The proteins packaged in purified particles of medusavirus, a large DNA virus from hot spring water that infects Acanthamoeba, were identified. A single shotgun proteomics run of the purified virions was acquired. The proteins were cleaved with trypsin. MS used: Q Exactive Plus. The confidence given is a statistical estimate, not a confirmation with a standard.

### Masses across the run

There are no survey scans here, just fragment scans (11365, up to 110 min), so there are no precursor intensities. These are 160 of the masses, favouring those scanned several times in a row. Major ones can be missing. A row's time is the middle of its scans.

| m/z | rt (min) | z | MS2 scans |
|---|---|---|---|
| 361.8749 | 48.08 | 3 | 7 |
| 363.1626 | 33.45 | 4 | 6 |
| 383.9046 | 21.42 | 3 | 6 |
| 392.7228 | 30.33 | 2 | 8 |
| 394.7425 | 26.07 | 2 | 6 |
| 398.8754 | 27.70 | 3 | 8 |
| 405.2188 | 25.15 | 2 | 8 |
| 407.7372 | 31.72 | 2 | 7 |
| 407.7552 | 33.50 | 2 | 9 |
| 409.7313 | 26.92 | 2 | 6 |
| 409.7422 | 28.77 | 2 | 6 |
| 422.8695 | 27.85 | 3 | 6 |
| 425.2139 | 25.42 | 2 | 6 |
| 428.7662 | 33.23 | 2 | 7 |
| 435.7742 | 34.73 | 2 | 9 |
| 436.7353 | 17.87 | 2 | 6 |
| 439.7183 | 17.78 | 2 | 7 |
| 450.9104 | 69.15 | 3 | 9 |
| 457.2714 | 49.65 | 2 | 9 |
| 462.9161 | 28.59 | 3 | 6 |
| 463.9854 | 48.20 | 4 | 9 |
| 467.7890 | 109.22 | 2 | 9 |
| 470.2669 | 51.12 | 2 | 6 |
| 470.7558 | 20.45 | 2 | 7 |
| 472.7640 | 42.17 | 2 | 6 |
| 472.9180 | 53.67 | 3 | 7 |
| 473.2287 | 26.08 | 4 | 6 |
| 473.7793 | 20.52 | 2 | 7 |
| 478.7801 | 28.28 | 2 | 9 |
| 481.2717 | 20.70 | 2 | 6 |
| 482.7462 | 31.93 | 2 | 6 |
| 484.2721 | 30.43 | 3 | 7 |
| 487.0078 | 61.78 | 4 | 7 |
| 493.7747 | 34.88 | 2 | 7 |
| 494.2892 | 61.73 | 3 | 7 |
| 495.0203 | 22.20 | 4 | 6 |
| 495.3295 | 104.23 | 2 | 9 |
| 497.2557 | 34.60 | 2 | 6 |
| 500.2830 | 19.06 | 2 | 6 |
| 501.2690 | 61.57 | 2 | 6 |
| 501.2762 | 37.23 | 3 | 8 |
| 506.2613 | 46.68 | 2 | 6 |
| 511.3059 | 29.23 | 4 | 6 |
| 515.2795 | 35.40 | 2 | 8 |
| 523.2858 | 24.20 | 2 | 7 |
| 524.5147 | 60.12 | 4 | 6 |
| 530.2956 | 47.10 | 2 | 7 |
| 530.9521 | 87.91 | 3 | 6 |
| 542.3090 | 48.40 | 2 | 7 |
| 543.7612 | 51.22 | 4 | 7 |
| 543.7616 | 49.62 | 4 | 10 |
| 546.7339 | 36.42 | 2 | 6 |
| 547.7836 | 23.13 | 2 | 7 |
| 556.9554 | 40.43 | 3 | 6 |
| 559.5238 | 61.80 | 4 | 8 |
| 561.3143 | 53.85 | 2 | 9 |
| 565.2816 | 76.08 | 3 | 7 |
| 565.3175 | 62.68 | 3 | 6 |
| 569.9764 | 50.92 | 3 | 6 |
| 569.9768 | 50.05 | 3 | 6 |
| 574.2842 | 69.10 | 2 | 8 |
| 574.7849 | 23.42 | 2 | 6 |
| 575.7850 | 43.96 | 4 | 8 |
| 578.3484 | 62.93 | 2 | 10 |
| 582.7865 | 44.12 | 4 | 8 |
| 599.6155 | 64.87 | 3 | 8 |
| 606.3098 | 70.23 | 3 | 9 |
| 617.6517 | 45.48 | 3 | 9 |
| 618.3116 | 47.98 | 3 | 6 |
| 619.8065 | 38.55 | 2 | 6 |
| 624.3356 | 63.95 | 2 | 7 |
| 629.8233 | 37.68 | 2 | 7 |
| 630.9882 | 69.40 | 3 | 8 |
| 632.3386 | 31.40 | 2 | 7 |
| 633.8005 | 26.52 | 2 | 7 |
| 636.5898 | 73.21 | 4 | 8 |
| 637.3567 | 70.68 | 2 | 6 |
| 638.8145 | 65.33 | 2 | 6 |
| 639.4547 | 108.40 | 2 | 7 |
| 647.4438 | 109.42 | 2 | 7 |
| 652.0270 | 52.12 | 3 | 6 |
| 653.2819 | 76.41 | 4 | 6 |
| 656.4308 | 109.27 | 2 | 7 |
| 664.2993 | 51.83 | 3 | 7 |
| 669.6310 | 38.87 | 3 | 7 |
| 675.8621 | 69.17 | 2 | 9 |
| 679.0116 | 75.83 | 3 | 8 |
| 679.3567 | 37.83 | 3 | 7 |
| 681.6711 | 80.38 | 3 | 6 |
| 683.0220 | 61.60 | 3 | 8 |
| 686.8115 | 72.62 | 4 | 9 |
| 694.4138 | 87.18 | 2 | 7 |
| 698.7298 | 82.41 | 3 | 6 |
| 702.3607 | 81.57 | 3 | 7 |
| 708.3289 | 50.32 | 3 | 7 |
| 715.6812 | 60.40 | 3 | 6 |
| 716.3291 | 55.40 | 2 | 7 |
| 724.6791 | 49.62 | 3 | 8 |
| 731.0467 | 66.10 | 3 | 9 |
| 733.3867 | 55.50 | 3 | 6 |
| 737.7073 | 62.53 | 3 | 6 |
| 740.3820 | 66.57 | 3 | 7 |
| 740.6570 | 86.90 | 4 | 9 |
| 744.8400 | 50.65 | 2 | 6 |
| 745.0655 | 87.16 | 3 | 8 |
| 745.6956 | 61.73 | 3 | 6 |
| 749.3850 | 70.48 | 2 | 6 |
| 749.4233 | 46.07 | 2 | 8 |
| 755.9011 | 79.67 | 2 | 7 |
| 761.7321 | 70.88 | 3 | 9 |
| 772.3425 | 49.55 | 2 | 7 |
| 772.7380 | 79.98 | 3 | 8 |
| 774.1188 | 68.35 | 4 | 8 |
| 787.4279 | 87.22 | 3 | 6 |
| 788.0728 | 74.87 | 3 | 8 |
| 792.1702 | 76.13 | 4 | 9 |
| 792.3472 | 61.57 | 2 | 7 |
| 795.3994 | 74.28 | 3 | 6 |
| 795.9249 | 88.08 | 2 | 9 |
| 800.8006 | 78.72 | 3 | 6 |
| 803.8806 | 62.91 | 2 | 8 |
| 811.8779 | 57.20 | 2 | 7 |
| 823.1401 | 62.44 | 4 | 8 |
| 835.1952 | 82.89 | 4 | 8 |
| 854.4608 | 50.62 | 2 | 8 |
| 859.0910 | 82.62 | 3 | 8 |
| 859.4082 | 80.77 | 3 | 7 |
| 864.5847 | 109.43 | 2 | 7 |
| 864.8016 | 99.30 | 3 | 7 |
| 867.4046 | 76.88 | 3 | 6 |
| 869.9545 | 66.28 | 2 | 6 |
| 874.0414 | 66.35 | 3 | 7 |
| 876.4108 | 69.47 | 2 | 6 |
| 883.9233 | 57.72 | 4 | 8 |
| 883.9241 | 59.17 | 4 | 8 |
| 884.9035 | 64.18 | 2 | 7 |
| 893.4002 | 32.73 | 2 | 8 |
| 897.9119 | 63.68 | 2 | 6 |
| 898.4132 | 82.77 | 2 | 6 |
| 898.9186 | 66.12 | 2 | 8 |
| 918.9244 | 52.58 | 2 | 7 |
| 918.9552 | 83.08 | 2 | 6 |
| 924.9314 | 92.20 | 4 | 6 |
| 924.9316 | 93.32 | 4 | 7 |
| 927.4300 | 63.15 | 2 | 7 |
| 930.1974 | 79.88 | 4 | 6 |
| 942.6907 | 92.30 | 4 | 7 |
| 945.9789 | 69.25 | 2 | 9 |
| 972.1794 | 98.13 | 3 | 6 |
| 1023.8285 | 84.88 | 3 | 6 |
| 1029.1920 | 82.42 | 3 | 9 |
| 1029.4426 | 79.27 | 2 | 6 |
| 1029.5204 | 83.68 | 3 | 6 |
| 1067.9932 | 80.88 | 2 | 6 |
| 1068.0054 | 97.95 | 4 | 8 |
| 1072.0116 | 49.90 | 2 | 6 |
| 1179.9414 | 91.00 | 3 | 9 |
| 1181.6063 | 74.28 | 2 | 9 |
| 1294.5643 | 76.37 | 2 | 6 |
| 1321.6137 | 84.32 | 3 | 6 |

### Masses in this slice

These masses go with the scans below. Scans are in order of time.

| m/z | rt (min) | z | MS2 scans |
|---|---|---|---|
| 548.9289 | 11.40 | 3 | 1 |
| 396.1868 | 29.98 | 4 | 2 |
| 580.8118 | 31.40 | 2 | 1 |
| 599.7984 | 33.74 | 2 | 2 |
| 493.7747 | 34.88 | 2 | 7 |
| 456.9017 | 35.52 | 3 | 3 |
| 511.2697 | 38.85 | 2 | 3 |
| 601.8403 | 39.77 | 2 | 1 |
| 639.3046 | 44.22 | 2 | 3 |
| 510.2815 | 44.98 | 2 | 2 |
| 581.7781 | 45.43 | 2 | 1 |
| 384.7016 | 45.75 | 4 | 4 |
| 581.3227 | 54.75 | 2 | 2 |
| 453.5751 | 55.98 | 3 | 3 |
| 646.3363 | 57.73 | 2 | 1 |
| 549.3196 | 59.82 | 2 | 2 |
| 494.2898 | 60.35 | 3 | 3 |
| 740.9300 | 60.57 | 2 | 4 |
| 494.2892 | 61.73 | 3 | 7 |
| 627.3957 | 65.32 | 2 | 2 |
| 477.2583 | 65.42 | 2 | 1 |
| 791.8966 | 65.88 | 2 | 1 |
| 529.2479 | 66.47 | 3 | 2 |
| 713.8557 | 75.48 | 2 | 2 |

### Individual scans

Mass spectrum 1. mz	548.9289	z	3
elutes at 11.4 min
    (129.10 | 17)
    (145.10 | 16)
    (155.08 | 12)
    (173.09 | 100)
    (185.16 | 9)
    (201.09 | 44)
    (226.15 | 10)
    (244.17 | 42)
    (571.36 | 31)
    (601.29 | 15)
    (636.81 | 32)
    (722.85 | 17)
Fragment annotation: y2 +PK at 244.17; y6 at 571.36; y12^2 at 601.29; y13^2 +A at 636.81; y15^2 +TA at 722.85; b2 +AE at 201.09; y1-H2O at 129.10; y2-H2O at 226.15; a2 at 173.09
Proposed sequence: AETAAGGEEEEGAAKPK
Confidence: 90%

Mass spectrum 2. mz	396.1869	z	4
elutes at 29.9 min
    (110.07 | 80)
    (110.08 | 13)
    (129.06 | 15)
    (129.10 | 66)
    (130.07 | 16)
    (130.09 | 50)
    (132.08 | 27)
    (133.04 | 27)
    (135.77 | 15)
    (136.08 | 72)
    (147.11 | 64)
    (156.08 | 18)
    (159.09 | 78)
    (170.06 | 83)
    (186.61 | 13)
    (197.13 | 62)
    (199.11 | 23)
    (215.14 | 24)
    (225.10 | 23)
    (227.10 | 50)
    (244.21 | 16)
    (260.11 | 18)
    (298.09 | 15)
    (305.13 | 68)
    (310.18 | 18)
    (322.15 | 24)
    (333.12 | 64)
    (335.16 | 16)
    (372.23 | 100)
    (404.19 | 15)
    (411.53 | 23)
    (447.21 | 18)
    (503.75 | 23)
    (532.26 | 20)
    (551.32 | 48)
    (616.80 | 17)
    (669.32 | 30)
Fragment annotation: y1 +K at 147.11; y4 +PGA at 372.23; y4^2 at 186.61; y5 +C(cam) at 532.26; y6 +H at 669.32; y6^2 at 335.16; y9^2 +ISH at 503.75; y11^2 +PE at 616.80; y11^3 at 411.53; b3 +WYP at 447.21; y1-H2O at 129.10; y1-NH3 at 130.09; a2 at 322.15; internal GA at 129.06; internal PE-CO at 199.11; internal SH at 225.10; internal PE at 227.10; H immonium at 110.07; C(cam) immonium at 133.04; Y immonium at 136.08; W immonium at 159.09
Proposed sequence: WYPEISHHC(cam)PGAK
Confidence: 99%

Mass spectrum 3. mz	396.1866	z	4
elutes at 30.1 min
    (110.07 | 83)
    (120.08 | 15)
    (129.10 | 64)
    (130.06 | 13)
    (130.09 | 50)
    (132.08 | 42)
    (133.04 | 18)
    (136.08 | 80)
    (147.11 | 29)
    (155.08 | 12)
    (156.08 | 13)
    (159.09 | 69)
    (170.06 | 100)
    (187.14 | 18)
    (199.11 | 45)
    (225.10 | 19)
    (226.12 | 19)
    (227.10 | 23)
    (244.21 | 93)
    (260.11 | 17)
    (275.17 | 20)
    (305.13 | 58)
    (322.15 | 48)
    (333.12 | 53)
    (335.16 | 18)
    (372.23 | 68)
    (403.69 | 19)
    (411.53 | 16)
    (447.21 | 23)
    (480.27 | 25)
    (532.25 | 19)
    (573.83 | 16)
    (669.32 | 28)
The same precursor as scan 2 and at about the same time. The peaks in common include scan 2's b3, y1, y4, y5, y6, y6^2 and y11^3.
Fragment annotation: y1 +K at 147.11; y3 +GA at 275.17; y4 +P at 372.23; y5 +C(cam) at 532.25; y6 +H at 669.32; y6^2 at 335.16; y7^2 +H at 403.69; y11^3 at 411.53; b3 +WYP at 447.21; y1-H2O at 129.10; y1-NH3 at 130.09; a2 at 322.15; internal PG at 155.08; internal PE-CO at 199.11; internal SH at 225.10; internal PGA at 226.12; internal PE at 227.10; H immonium at 110.07; C(cam) immonium at 133.04; Y immonium at 136.08; W immonium at 159.09
Proposed sequence: WYPEISHHC(cam)PGAK
Confidence: 99%

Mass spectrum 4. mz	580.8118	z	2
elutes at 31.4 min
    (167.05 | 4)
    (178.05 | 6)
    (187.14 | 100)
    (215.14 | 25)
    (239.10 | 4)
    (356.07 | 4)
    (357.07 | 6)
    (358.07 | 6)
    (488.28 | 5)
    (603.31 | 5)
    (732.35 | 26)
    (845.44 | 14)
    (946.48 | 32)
Fragment annotation: y4 at 488.28; y5 +D at 603.31; y6 +E at 732.35; y7 +I at 845.44; y8 +T at 946.48; b2 +TL at 215.14; a2 at 187.14
Proposed sequence: TLTIEDNQVK
Confidence: 99%

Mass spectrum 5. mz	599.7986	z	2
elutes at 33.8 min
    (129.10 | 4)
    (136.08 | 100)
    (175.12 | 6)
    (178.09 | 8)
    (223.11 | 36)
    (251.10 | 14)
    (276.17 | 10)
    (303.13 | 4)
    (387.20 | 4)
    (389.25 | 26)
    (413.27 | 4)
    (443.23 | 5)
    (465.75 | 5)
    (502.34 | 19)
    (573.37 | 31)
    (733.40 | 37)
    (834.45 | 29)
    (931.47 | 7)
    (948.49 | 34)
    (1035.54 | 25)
Fragment annotation: y1 +R at 175.12; y2 +T at 276.17; y3 +L at 389.25; y4 +I at 502.34; y5 +A at 573.37; y6 +C(cam) at 733.40; y7 +T at 834.45; y8 +N at 948.49; b2 +YS at 251.10; y8-NH3 at 931.47; y8-H2O^2 at 465.75; a2 at 223.11; internal SNT at 303.13; Y immonium at 136.08
Proposed sequence: YSNTC(cam)AILTR
Confidence: 99%

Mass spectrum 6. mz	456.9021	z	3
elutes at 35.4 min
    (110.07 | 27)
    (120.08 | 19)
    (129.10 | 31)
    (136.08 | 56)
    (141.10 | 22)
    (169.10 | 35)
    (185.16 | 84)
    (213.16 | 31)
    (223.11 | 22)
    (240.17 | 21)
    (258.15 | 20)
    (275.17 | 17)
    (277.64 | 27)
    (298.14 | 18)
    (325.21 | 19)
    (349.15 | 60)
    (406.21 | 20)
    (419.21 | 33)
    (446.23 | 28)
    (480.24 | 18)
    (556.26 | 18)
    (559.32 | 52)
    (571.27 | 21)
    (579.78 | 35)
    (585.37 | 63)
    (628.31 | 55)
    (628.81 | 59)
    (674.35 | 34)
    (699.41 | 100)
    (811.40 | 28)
Fragment annotation: y2 +QK at 275.17; y4 +GN at 446.23; y5 +L at 559.32; y6 +D at 674.35; y7 +H at 811.40; y7^2 at 406.21; y10^2 +AEF at 579.78; y11^2 +P at 628.31; y11^3 at 419.21; y1-H2O at 129.10; y2-NH3 at 258.15; y10-NH3^2 at 571.27; internal PAE at 298.14; H immonium at 110.07; F immonium at 120.08; y11^2+i at 628.81
Proposed sequence: IPAEFHDLGNQK
Confidence: 99%

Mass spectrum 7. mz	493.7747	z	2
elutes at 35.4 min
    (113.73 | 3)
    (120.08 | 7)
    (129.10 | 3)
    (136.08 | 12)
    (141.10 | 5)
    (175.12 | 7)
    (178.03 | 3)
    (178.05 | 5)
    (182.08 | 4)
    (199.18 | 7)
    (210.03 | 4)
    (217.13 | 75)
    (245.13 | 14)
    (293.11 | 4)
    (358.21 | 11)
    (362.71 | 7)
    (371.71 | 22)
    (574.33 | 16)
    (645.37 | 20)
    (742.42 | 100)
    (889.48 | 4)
Fragment annotation: nothing assigned
Proposed sequence: no confident match

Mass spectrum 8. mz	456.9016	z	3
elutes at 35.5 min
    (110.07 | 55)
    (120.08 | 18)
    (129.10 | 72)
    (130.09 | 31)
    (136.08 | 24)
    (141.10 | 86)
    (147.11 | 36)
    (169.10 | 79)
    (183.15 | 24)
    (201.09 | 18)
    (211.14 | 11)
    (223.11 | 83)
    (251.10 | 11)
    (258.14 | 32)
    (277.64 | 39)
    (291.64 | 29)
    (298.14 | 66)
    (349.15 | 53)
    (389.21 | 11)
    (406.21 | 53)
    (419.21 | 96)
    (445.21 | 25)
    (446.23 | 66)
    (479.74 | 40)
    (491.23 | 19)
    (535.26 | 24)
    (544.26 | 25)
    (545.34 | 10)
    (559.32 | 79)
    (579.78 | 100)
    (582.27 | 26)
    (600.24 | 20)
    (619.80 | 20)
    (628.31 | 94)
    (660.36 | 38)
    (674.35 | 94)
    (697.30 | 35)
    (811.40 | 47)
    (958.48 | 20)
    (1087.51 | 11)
The same precursor as scan 6 and at about the same time. Recurring here: scan 6's y4, y5, y6, y7^2, y10^2, y11^2 and y11^3.
Fragment annotation: y1 +K at 147.11; y3 +NQ at 389.21; y4 +G at 446.23; y5 +L at 559.32; y6 +D at 674.35; y7^2 +H at 406.21; y8 +F at 958.48; y8^2 at 479.74; y9 +E at 1087.51; y9^2 at 544.26; y10^2 +A at 579.78; y11^2 +P at 628.31; y11^3 at 419.21; b2 +IP at 211.14; y1-H2O at 129.10; y1-NH3 at 130.09; y2-NH3 at 258.14; y9-H2O^2 at 535.26; y11-NH3^2 at 619.80; a2 at 183.15; internal PA-CO at 141.10; internal PA at 169.10; internal AE at 201.09; internal PAE at 298.14; internal PAEF at 445.21; internal PAEFH at 582.27; internal PAEFHD at 697.30; H immonium at 110.07; F immonium at 120.08
Proposed sequence: IPAEFHDLGNQK
Confidence: 99%

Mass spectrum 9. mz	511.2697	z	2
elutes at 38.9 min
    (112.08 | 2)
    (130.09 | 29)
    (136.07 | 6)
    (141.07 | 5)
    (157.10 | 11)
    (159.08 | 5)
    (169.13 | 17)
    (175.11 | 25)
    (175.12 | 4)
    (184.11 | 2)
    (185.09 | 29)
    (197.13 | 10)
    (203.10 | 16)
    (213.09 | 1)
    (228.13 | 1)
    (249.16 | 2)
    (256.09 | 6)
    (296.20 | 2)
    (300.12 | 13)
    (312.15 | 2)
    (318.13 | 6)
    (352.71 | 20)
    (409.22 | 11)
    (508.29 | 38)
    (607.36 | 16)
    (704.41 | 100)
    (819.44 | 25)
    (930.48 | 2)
Fragment annotation: y1 +R at 175.12; y3 +SF at 409.22; y4 +V at 508.29; y5 +V at 607.36; y6 +P at 704.41; y6^2 at 352.71; y7 +D at 819.44; b2 +TT at 203.10; b3 +D at 318.13; b2-H2O at 185.09; b3-H2O at 300.12; a2 at 175.11; internal PV-CO at 169.13; internal PV at 197.13; internal DP at 213.09; internal PVV at 296.20; internal DPV at 312.15
Proposed sequence: TTDPVVSFR
Confidence: 99%

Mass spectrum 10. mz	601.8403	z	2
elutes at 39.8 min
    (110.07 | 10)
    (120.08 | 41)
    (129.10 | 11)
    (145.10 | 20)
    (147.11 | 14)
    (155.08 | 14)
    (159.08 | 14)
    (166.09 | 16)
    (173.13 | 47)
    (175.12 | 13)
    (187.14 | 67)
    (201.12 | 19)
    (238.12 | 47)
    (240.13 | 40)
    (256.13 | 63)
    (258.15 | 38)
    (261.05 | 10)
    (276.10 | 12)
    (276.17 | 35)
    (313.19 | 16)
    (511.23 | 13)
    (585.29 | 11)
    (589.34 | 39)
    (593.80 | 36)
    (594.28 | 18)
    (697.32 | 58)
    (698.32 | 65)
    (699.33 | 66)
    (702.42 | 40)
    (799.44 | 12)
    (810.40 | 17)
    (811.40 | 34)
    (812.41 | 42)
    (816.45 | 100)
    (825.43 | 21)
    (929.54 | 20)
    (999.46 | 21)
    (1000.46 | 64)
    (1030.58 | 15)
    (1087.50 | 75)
Fragment annotation: nothing assigned
Proposed sequence: no peptide assigned

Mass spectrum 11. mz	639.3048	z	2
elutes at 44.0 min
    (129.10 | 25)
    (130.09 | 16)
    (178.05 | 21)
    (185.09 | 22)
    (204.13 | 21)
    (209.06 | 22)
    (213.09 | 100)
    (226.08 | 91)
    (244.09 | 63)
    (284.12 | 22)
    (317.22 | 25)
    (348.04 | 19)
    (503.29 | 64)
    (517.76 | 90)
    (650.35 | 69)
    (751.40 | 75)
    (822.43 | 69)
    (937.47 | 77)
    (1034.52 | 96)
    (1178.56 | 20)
Fragment annotation: y2 +GK at 204.13; y3 +L at 317.22; y5 +GE at 503.29; y6 +F at 650.35; y7 +T at 751.40; y8 +A at 822.43; y9 +D at 937.47; y10 +P at 1034.52; y10^2 at 517.76; b2 +EN at 244.09; y1-H2O at 129.10; y1-NH3 at 130.09; b2-H2O at 226.08; internal PD-CO at 185.09; internal PD at 213.09; internal PDA at 284.12
Proposed sequence: ENPDATFGELGK
Confidence: 99%

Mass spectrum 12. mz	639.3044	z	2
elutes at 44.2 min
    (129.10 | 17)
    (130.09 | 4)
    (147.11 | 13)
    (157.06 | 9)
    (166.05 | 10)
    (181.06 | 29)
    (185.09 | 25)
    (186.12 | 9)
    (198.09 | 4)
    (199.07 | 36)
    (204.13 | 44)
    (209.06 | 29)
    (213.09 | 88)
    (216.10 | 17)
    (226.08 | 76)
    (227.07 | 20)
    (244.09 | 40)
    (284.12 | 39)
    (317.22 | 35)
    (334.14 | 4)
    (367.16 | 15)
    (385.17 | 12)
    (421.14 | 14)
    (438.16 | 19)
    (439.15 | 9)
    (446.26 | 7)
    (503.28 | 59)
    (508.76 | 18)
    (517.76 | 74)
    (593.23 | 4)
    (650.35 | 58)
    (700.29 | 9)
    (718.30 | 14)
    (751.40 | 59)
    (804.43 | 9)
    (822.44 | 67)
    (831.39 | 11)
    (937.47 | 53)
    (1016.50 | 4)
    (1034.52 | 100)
The same precursor as scan 11 and at about the same time. Shared peaks include that scan's y3, y5, y6, y7, y8, y9, y10 and y10^2.
Fragment annotation: y1 +K at 147.11; y2 +G at 204.13; y3 +L at 317.22; y4 +E at 446.26; y5 +G at 503.28; y6 +F at 650.35; y7 +T at 751.40; y8 +A at 822.44; y9 +D at 937.47; y10 +P at 1034.52; y10^2 at 517.76; b2 +EN at 244.09; y1-H2O at 129.10; y1-NH3 at 130.09; y2-H2O at 186.12; y8-H2O at 804.43; y10-H2O at 1016.50; y10-H2O^2 at 508.76; b2-H2O at 226.08; b2-NH3 at 227.07; b4-H2O at 438.16; b4-NH3 at 439.15; a2 at 216.10; internal PD-CO at 185.09; internal PD at 213.09; internal PDA at 284.12; internal FGE at 334.14; internal PDAT at 385.17
Proposed sequence: ENPDATFGELGK
Confidence: 99%

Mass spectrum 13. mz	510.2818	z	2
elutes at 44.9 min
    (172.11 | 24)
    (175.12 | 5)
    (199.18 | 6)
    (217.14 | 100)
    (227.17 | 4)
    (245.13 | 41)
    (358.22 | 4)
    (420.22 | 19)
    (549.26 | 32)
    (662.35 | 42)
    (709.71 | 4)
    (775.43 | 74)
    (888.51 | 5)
Fragment annotation: y1 +R at 175.12; y4 +TGS at 420.22; y5 +E at 549.26; y6 +L at 662.35; y7 +L at 775.43; y8 +I at 888.51; b2 +MI at 245.13; b3 +L at 358.22; a2 at 217.14; internal IL-CO at 199.18; internal IL at 227.17
Proposed sequence: MILLETGSR
Confidence: 99%

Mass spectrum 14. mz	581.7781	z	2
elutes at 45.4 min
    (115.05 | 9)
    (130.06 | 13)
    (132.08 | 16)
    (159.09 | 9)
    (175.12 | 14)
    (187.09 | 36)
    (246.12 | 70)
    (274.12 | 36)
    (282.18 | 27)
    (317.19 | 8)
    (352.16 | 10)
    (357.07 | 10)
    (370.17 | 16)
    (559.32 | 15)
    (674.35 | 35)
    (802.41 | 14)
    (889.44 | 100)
Fragment annotation: y1 +R at 175.12; y3 +AA at 317.19; y5 +LE at 559.32; y6 +D at 674.35; y7 +Q at 802.41; y8 +S at 889.44; b2 +SW at 274.12; a2 at 246.12; W immonium at 159.09
Proposed sequence: SWSQDLEAAR
Confidence: 99%

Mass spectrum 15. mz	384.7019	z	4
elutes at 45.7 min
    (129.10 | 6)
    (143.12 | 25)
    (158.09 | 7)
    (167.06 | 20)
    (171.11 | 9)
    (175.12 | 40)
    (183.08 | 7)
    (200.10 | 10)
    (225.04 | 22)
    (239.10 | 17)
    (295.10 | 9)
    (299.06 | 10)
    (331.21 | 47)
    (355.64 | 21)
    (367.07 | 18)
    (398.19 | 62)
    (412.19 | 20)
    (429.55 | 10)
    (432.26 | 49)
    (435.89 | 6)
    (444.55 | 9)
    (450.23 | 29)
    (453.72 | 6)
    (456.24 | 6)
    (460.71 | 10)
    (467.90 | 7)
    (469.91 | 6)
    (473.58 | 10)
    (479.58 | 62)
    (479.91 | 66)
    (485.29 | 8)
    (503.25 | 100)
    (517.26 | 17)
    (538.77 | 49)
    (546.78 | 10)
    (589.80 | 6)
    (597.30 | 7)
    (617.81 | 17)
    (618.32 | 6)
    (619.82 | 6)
Fragment annotation: nothing assigned
Proposed sequence: no peptide assigned

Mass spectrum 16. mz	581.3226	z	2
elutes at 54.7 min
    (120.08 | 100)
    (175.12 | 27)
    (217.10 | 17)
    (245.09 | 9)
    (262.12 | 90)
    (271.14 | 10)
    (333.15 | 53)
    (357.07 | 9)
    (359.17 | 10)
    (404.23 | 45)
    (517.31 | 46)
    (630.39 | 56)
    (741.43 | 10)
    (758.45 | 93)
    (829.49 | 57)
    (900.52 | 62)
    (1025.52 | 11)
Fragment annotation: y1 +R at 175.12; y3 +TQ at 404.23; y4 +I at 517.31; y5 +L at 630.39; y6 +Q at 758.45; y7 +A at 829.49; y8 +A at 900.52; b2 +FN at 262.12; b3 +A at 333.15; y6-NH3 at 741.43; b2-NH3 at 245.09; internal AAQ at 271.14; F immonium at 120.08
Proposed sequence: FNAAQLITQR
Confidence: 99%

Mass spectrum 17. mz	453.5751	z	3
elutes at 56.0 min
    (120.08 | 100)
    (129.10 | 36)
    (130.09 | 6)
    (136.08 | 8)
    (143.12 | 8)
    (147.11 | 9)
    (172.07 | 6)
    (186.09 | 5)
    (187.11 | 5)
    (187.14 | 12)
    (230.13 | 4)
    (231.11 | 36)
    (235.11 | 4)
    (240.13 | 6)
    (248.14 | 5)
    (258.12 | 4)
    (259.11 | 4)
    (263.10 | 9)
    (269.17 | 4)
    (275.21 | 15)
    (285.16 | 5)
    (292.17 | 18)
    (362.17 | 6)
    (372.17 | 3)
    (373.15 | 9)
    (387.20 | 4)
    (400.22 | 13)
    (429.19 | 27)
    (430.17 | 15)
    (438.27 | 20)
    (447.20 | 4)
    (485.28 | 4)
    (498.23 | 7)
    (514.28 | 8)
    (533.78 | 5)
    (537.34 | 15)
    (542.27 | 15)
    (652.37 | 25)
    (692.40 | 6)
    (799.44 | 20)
Fragment annotation: y1 +K at 147.11; y2 +K at 275.21; y3 +Y at 438.27; y4 +V at 537.34; y4^2 at 269.17; y5 +D at 652.37; y6 +F at 799.44; y6^2 at 400.22; y8^2 +GL at 485.28; b4 at 447.20; y1-H2O at 129.10; y1-NH3 at 130.09; y9-NH3^2 at 533.78; b2-H2O at 258.12; b2-NH3 at 259.11; b3-H2O at 372.17; b3-NH3 at 373.15; b4-H2O at 429.19; b4-NH3 at 430.17; b5-H2O at 542.27; a2 at 248.14; internal NG at 172.07; internal FD-CO at 235.11; internal FD at 263.10; internal NGL at 285.16; internal YK at 292.17; internal FDV at 362.17; F immonium at 120.08; Y immonium at 136.08
Proposed sequence: QFNGLFDVYKK
Confidence: 99%

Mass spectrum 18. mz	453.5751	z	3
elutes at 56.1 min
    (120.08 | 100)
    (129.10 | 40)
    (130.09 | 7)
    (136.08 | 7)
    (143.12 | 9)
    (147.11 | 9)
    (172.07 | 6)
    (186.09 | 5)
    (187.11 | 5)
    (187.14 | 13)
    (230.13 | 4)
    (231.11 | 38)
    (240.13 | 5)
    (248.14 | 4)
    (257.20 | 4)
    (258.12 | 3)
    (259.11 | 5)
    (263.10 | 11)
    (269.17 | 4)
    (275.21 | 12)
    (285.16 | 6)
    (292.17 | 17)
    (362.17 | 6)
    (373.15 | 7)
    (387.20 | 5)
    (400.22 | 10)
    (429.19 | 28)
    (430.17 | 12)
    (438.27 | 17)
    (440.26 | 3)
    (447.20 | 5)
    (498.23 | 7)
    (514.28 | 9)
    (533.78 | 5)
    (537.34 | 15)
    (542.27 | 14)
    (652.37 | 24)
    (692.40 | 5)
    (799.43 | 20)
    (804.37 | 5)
The same precursor as scan 17 and at about the same time. Shared peaks include scan 17's y1, y2, y3, y4, y4^2, y5, y6 and y6^2.
Fragment annotation: y1 +K at 147.11; y2 +K at 275.21; y3 +Y at 438.27; y4 +V at 537.34; y4^2 at 269.17; y5 +D at 652.37; y6 +F at 799.43; y6^2 at 400.22; b4 at 447.20; y1-H2O at 129.10; y1-NH3 at 130.09; y2-H2O at 257.20; y9-NH3^2 at 533.78; b2-H2O at 258.12; b2-NH3 at 259.11; b3-NH3 at 373.15; b4-H2O at 429.19; b4-NH3 at 430.17; b5-H2O at 542.27; b7-H2O at 804.37; a2 at 248.14; internal NG at 172.07; internal FD at 263.10; internal NGL at 285.16; internal YK at 292.17; internal FDV at 362.17; F immonium at 120.08; Y immonium at 136.08
Proposed sequence: QFNGLFDVYKK
Confidence: 99%

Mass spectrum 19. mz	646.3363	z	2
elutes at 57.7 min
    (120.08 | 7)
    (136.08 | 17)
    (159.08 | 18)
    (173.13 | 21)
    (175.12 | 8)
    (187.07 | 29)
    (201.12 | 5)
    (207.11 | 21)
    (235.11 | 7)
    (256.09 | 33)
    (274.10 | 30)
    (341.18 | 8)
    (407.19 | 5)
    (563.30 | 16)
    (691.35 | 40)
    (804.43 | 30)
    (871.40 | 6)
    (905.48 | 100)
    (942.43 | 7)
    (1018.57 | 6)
Fragment annotation: y1 +R at 175.12; y4 +TWT at 563.30; y5 +Q at 691.35; y6 +I at 804.43; y7 +T at 905.48; y8 +I at 1018.57; b2 +DA at 187.07; b3 +S at 274.10; b3-H2O at 256.09; a2 at 159.08; internal SI-CO at 173.13; internal SI at 201.12
Proposed sequence: DASITIQTWTR
Confidence: 99%

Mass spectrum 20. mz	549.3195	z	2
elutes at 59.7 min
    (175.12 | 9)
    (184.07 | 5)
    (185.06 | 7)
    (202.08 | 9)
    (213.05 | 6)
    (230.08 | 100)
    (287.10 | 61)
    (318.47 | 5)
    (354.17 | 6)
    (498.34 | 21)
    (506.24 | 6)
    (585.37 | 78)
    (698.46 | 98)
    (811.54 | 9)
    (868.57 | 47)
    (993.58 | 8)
Fragment annotation: y1 +R at 175.12; y4 +PII at 498.34; y5 +S at 585.37; y6 +L at 698.46; y7 +L at 811.54; y8 +G at 868.57; b2 +ND at 230.08; b3 +G at 287.10; b2-NH3 at 213.05; a2 at 202.08
Proposed sequence: NDGLLSPIIR
Confidence: 99%

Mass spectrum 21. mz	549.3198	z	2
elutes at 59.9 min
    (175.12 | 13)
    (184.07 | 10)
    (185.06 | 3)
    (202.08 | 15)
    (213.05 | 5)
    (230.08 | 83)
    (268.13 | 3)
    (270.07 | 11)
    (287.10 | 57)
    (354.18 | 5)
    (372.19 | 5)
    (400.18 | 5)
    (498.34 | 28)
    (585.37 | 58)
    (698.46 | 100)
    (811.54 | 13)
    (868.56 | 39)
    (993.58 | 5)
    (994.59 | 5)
Same precursor as scan 20 and at about the same time. Recurring here: scan 20's b2, b3, y1, y4, y5, y6, y7 and y8.
Fragment annotation: y1 +R at 175.12; y4 +PII at 498.34; y5 +S at 585.37; y6 +L at 698.46; y7 +L at 811.54; y8 +G at 868.56; b2 +ND at 230.08; b3 +G at 287.10; b4 +L at 400.18; b2-NH3 at 213.05; b3-NH3 at 270.07; a2 at 202.08; a4 at 372.19
Proposed sequence: NDGLLSPIIR
Confidence: 99%

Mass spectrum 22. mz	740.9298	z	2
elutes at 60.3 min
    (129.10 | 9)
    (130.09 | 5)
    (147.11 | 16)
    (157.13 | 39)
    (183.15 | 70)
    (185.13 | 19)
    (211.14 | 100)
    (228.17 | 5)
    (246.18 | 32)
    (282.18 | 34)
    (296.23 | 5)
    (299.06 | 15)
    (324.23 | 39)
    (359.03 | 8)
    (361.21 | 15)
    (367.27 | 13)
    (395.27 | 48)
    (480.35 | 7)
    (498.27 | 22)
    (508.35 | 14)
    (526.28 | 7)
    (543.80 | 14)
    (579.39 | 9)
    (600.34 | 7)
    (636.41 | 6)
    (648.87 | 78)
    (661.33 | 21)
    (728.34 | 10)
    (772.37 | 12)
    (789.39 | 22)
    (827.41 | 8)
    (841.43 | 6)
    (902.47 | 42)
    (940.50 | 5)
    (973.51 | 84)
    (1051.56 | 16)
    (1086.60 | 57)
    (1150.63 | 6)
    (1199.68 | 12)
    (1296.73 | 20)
Fragment annotation: y1 +K at 147.11; y2 +V at 246.18; y3 +D at 361.21; y4 +H at 498.27; y5 +Y at 661.33; y6 +Q at 789.39; y7 +L at 902.47; y8 +A at 973.51; y9 +I at 1086.60; y9^2 at 543.80; y10 +L at 1199.68; y10^2 at 600.34; y11 +P at 1296.73; y11^2 at 648.87; b2 +AL at 185.13; b3 +P at 282.18; b4 +L at 395.27; b5 +I at 508.35; b6 +A at 579.39; y1-H2O at 129.10; y1-NH3 at 130.09; y2-H2O at 228.17; y6-NH3 at 772.37; a2 at 157.13; a4 at 367.27; a5 at 480.35; internal LP-CO at 183.15; internal LP at 211.14; internal LPL at 324.23; internal PLIALQ at 636.41
Proposed sequence: ALPLIALQYHDVK
Confidence: 99%

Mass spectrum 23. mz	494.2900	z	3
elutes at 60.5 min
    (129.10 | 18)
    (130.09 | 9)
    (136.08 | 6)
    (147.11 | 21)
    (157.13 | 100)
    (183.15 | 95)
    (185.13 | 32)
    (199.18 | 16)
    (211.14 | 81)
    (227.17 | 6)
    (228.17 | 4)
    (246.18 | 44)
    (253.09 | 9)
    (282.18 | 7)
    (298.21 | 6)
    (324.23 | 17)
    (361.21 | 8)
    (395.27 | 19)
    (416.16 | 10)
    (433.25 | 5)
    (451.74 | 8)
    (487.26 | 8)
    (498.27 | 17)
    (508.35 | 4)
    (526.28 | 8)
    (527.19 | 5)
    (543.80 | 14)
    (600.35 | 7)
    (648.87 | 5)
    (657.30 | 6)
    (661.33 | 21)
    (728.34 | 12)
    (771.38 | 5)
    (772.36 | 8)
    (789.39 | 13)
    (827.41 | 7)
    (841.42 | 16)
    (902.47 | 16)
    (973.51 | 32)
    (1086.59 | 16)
Same neutral mass as scan 22, at another charge and at about the same time. Shared peaks include that scan's y5, y6, y7, y8, y9, y9^2, y10^2 and y11^2.
Fragment annotation: y1 +K at 147.11; y2 +V at 246.18; y3 +D at 361.21; y4 +H at 498.27; y5 +Y at 661.33; y6 +Q at 789.39; y7 +L at 902.47; y7^2 at 451.74; y8 +A at 973.51; y8^2 at 487.26; y9 +I at 1086.59; y9^2 at 543.80; y10^2 +L at 600.35; y11^2 +P at 648.87; b2 +AL at 185.13; b3 +P at 282.18; b4 +L at 395.27; b5 +I at 508.35; y1-H2O at 129.10; y1-NH3 at 130.09; y2-H2O at 228.17; y6-H2O at 771.38; y6-NH3 at 772.36; a2 at 157.13; internal LP-CO at 183.15; internal LI-CO at 199.18; internal LP at 211.14; internal LI at 227.17; internal HD at 253.09; internal LIA at 298.21; internal LPL at 324.23; internal YHD at 416.16; Y immonium at 136.08
Proposed sequence: ALPLIALQYHDVK
Confidence: 99%

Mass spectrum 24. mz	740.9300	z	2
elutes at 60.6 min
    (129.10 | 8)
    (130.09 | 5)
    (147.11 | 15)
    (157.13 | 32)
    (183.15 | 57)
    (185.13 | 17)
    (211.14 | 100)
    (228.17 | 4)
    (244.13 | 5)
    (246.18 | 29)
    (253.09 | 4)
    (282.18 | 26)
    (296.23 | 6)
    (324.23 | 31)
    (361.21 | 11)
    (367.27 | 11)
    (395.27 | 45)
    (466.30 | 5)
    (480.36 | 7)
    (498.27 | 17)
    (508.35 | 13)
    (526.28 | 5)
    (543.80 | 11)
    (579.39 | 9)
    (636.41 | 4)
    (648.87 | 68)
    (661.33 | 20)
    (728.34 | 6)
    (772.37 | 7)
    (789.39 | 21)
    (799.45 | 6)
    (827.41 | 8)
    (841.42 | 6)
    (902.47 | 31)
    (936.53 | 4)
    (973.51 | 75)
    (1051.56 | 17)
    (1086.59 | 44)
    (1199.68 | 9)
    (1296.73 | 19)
The same precursor as scan 22 and at about the same time. Recurring here: that scan's y6, y7, y8, y9, y9^2, y10, y11 and y11^2.
Fragment annotation: y1 +K at 147.11; y2 +V at 246.18; y3 +D at 361.21; y4 +H at 498.27; y5 +Y at 661.33; y6 +Q at 789.39; y7 +L at 902.47; y8 +A at 973.51; y9 +I at 1086.59; y9^2 at 543.80; y10 +L at 1199.68; y11 +P at 1296.73; y11^2 at 648.87; b2 +AL at 185.13; b3 +P at 282.18; b4 +L at 395.27; b5 +I at 508.35; b6 +A at 579.39; y1-H2O at 129.10; y1-NH3 at 130.09; y2-H2O at 228.17; y6-NH3 at 772.37; a2 at 157.13; a4 at 367.27; a5 at 480.36; internal LP-CO at 183.15; internal LP at 211.14; internal HD at 253.09; internal LPL at 324.23; internal PLIALQ at 636.41
Proposed sequence: ALPLIALQYHDVK
Confidence: 99%

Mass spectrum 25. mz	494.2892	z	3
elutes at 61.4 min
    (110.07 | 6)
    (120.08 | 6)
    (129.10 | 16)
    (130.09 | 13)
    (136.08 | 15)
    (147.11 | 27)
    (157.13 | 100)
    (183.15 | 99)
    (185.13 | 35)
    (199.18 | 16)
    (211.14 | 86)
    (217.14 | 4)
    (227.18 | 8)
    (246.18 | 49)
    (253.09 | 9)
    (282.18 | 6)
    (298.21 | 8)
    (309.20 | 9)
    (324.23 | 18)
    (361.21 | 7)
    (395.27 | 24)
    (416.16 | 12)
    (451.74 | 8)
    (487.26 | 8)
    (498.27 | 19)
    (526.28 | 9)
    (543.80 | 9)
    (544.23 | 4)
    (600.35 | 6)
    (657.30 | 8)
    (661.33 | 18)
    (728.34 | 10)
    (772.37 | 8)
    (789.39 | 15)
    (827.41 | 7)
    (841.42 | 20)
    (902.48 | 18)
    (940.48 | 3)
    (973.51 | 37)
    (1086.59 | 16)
Same neutral mass as scan 24, in a different charge state. The peaks in common include that scan's y3, y4, y5, y6, y7, y8, y9 and y9^2.
Fragment annotation: y1 +K at 147.11; y2 +V at 246.18; y3 +D at 361.21; y4 +H at 498.27; y5 +Y at 661.33; y6 +Q at 789.39; y7 +L at 902.48; y7^2 at 451.74; y8 +A at 973.51; y8^2 at 487.26; y9 +I at 1086.59; y9^2 at 543.80; y10^2 +L at 600.35; b2 +AL at 185.13; b3 +P at 282.18; b4 +L at 395.27; y1-H2O at 129.10; y1-NH3 at 130.09; y6-NH3 at 772.37; a2 at 157.13; internal LP-CO at 183.15; internal LI-CO at 199.18; internal LP at 211.14; internal LI at 227.18; internal HD at 253.09; internal LIA at 298.21; internal LPL at 324.23; internal YHD at 416.16; H immonium at 110.07; Y immonium at 136.08
Proposed sequence: ALPLIALQYHDVK
Confidence: 99%

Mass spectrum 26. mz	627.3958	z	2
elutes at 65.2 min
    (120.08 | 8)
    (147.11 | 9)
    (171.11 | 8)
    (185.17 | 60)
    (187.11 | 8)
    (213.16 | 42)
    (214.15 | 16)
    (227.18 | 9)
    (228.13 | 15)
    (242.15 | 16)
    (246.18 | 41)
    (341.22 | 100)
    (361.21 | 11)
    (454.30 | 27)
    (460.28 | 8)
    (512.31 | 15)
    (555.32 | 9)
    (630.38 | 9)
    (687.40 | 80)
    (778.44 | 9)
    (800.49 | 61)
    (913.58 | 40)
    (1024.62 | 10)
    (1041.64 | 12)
Fragment annotation: y1 +K at 147.11; y2 +V at 246.18; y3 +D at 361.21; y4 +V at 460.28; y6 +AV at 630.38; y7 +G at 687.40; y8 +I at 800.49; y9 +I at 913.58; y10 +Q at 1041.64; b2 +IV at 213.16; b3 +Q at 341.22; b4 +I at 454.30; y10-H2O^2 at 512.31; a2 at 185.17; internal IG at 171.11; internal QI-CO at 214.15; internal II at 227.18; internal VQ at 228.13; internal QI at 242.15
Proposed sequence: IVQIIGAVVDVK
Confidence: 99%

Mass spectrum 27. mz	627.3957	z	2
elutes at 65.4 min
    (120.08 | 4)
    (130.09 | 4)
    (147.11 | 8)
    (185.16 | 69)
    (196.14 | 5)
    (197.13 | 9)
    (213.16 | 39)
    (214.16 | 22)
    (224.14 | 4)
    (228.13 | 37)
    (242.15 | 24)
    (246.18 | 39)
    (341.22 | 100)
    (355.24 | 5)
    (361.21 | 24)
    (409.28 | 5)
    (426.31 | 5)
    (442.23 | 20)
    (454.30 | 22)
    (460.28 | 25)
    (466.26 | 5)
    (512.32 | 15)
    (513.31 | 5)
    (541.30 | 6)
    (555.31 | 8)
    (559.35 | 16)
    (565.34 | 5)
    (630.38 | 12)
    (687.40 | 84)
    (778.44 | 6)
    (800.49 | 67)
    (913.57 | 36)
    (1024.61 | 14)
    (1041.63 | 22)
The same precursor as scan 26 and at about the same time. The peaks in common include that scan's y2, y3, y4, y6, y7, y8, y9 and y10.
Fragment annotation: y1 +K at 147.11; y2 +V at 246.18; y3 +D at 361.21; y4 +V at 460.28; y5 +V at 559.35; y6 +A at 630.38; y7 +G at 687.40; y8 +I at 800.49; y9 +I at 913.57; y10 +Q at 1041.63; b2 +IV at 213.16; b3 +Q at 341.22; b4 +I at 454.30; y1-NH3 at 130.09; y10-NH3 at 1024.61; y10-H2O^2 at 512.32; a2 at 185.16; a4 at 426.31; internal QI-CO at 214.16; internal VQ at 228.13; internal QI at 242.15; internal QII at 355.24
Proposed sequence: IVQIIGAVVDVK
Confidence: 99%

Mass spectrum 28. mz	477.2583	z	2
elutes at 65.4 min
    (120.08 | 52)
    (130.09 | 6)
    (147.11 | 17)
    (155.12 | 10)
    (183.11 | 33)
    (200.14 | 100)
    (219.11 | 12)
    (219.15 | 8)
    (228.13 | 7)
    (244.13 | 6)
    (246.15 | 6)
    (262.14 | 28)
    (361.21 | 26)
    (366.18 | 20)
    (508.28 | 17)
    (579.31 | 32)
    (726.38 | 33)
Fragment annotation: y1 +K at 147.11; y2 +D at 262.14; y3 +V at 361.21; y4 +F at 508.28; y5 +A at 579.31; y6 +F at 726.38; b2 +NL at 228.13; y1-NH3 at 130.09; y2-H2O at 244.13; a2 at 200.14; internal FA at 219.11; internal FAF at 366.18; F immonium at 120.08
Proposed sequence: NLFAFVDK
Confidence: 99%

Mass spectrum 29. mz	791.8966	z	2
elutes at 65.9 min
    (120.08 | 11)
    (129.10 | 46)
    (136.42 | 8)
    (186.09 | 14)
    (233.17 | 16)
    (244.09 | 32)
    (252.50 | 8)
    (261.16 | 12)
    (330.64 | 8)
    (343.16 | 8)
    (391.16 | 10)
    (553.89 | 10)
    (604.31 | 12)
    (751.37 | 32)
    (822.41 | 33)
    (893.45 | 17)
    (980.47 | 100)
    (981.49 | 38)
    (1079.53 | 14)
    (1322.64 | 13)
Fragment annotation: y6 at 604.31; y7 +F at 751.37; y8 +A at 822.41; y9 +A at 893.45; y10 +S at 980.47; y11 +V at 1079.53; y13 +NE at 1322.64; b2 +IF at 261.16; a2 at 233.17; internal NE at 244.09; internal NEV at 343.16; internal FNE at 391.16; F immonium at 120.08
Proposed sequence: IFNEVSAAFAASEAR
Confidence: 99%

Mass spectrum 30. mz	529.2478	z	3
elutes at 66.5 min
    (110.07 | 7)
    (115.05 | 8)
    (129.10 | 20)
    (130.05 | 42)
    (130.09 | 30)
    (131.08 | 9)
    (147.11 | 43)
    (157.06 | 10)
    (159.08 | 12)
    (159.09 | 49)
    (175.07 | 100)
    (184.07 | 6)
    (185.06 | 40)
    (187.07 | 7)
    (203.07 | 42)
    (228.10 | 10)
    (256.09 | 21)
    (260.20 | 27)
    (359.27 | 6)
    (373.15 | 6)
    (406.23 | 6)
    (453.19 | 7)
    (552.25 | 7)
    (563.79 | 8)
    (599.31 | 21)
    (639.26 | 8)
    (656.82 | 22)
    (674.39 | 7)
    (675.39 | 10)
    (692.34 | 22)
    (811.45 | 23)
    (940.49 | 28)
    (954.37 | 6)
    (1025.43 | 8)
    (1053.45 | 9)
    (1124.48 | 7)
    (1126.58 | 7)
Fragment annotation: y1 +K at 147.11; y2 +I at 260.20; y3 +V at 359.27; y5 +WE at 674.39; y6 +H at 811.45; y6^2 at 406.23; y7 +E at 940.49; y8 +W at 1126.58; y8^2 at 563.79; y9^2 +A at 599.31; y10^2 +D at 656.82; y11^2 +A at 692.34; b2 +DS at 203.07; y1-H2O at 129.10; y1-NH3 at 130.09; b2-H2O at 185.06; b3-H2O at 256.09; a2 at 175.07; internal SA-CO at 131.08; internal SA at 159.08; internal AD at 187.07; internal DAW at 373.15; internal WEH at 453.19; H immonium at 110.07; W immonium at 159.09
Proposed sequence: DSADAWEHWEVIK
Confidence: 99%

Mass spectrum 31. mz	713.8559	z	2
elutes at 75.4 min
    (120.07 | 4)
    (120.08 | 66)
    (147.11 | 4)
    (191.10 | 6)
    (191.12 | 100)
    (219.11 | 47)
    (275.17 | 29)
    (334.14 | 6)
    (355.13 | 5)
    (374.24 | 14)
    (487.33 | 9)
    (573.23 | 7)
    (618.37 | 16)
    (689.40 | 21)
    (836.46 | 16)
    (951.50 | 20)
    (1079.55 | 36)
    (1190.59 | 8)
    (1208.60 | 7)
Fragment annotation: y1 +K at 147.11; y3 +GA at 275.17; y4 +V at 374.24; y5 +L at 487.33; y6 +M at 618.37; y7 +A at 689.40; y8 +F at 836.46; y9 +D at 951.50; y11 +GA at 1079.55; y12 +E at 1208.60; b2 +AF at 219.11; y12-H2O at 1190.59; b6-H2O at 573.23; a2 at 191.12; internal FEG at 334.14; F immonium at 120.08
Proposed sequence: AFEGADFAMLVGAK
Confidence: 99%

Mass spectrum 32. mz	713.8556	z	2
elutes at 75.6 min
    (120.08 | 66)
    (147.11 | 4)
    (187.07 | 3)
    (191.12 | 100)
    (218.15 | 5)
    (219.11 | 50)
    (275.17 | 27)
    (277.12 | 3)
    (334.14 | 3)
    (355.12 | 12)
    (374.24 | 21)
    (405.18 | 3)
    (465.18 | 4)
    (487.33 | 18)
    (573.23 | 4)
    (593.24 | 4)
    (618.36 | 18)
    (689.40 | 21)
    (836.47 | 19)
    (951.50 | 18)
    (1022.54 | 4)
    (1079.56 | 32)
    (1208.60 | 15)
Same precursor as scan 31 and at about the same time. Shared peaks include that scan's y4, y5, y6, y7, y8, y9, y11 and y12.
Fragment annotation: y1 +K at 147.11; y2 +A at 218.15; y3 +G at 275.17; y4 +V at 374.24; y5 +L at 487.33; y6 +M at 618.36; y7 +A at 689.40; y8 +F at 836.47; y9 +D at 951.50; y10 +A at 1022.54; y11 +G at 1079.56; y12 +E at 1208.60; b2 +AF at 219.11; b4 +EG at 405.18; b6-H2O at 573.23; a2 at 191.12; internal EG at 187.07; internal FE at 277.12; internal FEG at 334.14; internal DFAM at 465.18; F immonium at 120.08
Proposed sequence: AFEGADFAMLVGAK
Confidence: 99%

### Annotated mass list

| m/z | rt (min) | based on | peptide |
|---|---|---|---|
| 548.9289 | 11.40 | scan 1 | AETAAGGEEEEGAAKPK |
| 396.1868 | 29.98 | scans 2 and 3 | WYPEISHHC(cam)PGAK |
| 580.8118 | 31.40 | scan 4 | TLTIEDNQVK |
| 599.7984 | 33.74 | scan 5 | YSNTC(cam)AILTR |
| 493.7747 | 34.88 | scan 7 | unlabelled |
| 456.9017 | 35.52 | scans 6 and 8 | IPAEFHDLGNQK |
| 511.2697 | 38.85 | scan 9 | TTDPVVSFR |
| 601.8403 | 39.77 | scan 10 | unlabelled |
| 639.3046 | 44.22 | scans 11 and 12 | ENPDATFGELGK |
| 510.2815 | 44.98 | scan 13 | MILLETGSR |
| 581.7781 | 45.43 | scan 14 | SWSQDLEAAR |
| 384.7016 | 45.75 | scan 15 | unlabelled |
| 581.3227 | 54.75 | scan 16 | FNAAQLITQR |
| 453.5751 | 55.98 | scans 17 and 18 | QFNGLFDVYKK |
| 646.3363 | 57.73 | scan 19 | DASITIQTWTR |
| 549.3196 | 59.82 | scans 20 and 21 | NDGLLSPIIR |
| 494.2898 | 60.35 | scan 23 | ALPLIALQYHDVK |
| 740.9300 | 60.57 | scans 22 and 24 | ALPLIALQYHDVK |
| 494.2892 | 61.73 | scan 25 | ALPLIALQYHDVK |
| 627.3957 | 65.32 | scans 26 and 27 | IVQIIGAVVDVK |
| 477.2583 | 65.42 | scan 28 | NLFAFVDK |
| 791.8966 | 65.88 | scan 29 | IFNEVSAAFAASEAR |
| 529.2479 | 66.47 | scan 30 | DSADAWEHWEVIK |
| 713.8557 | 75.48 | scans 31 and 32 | AFEGADFAMLVGAK |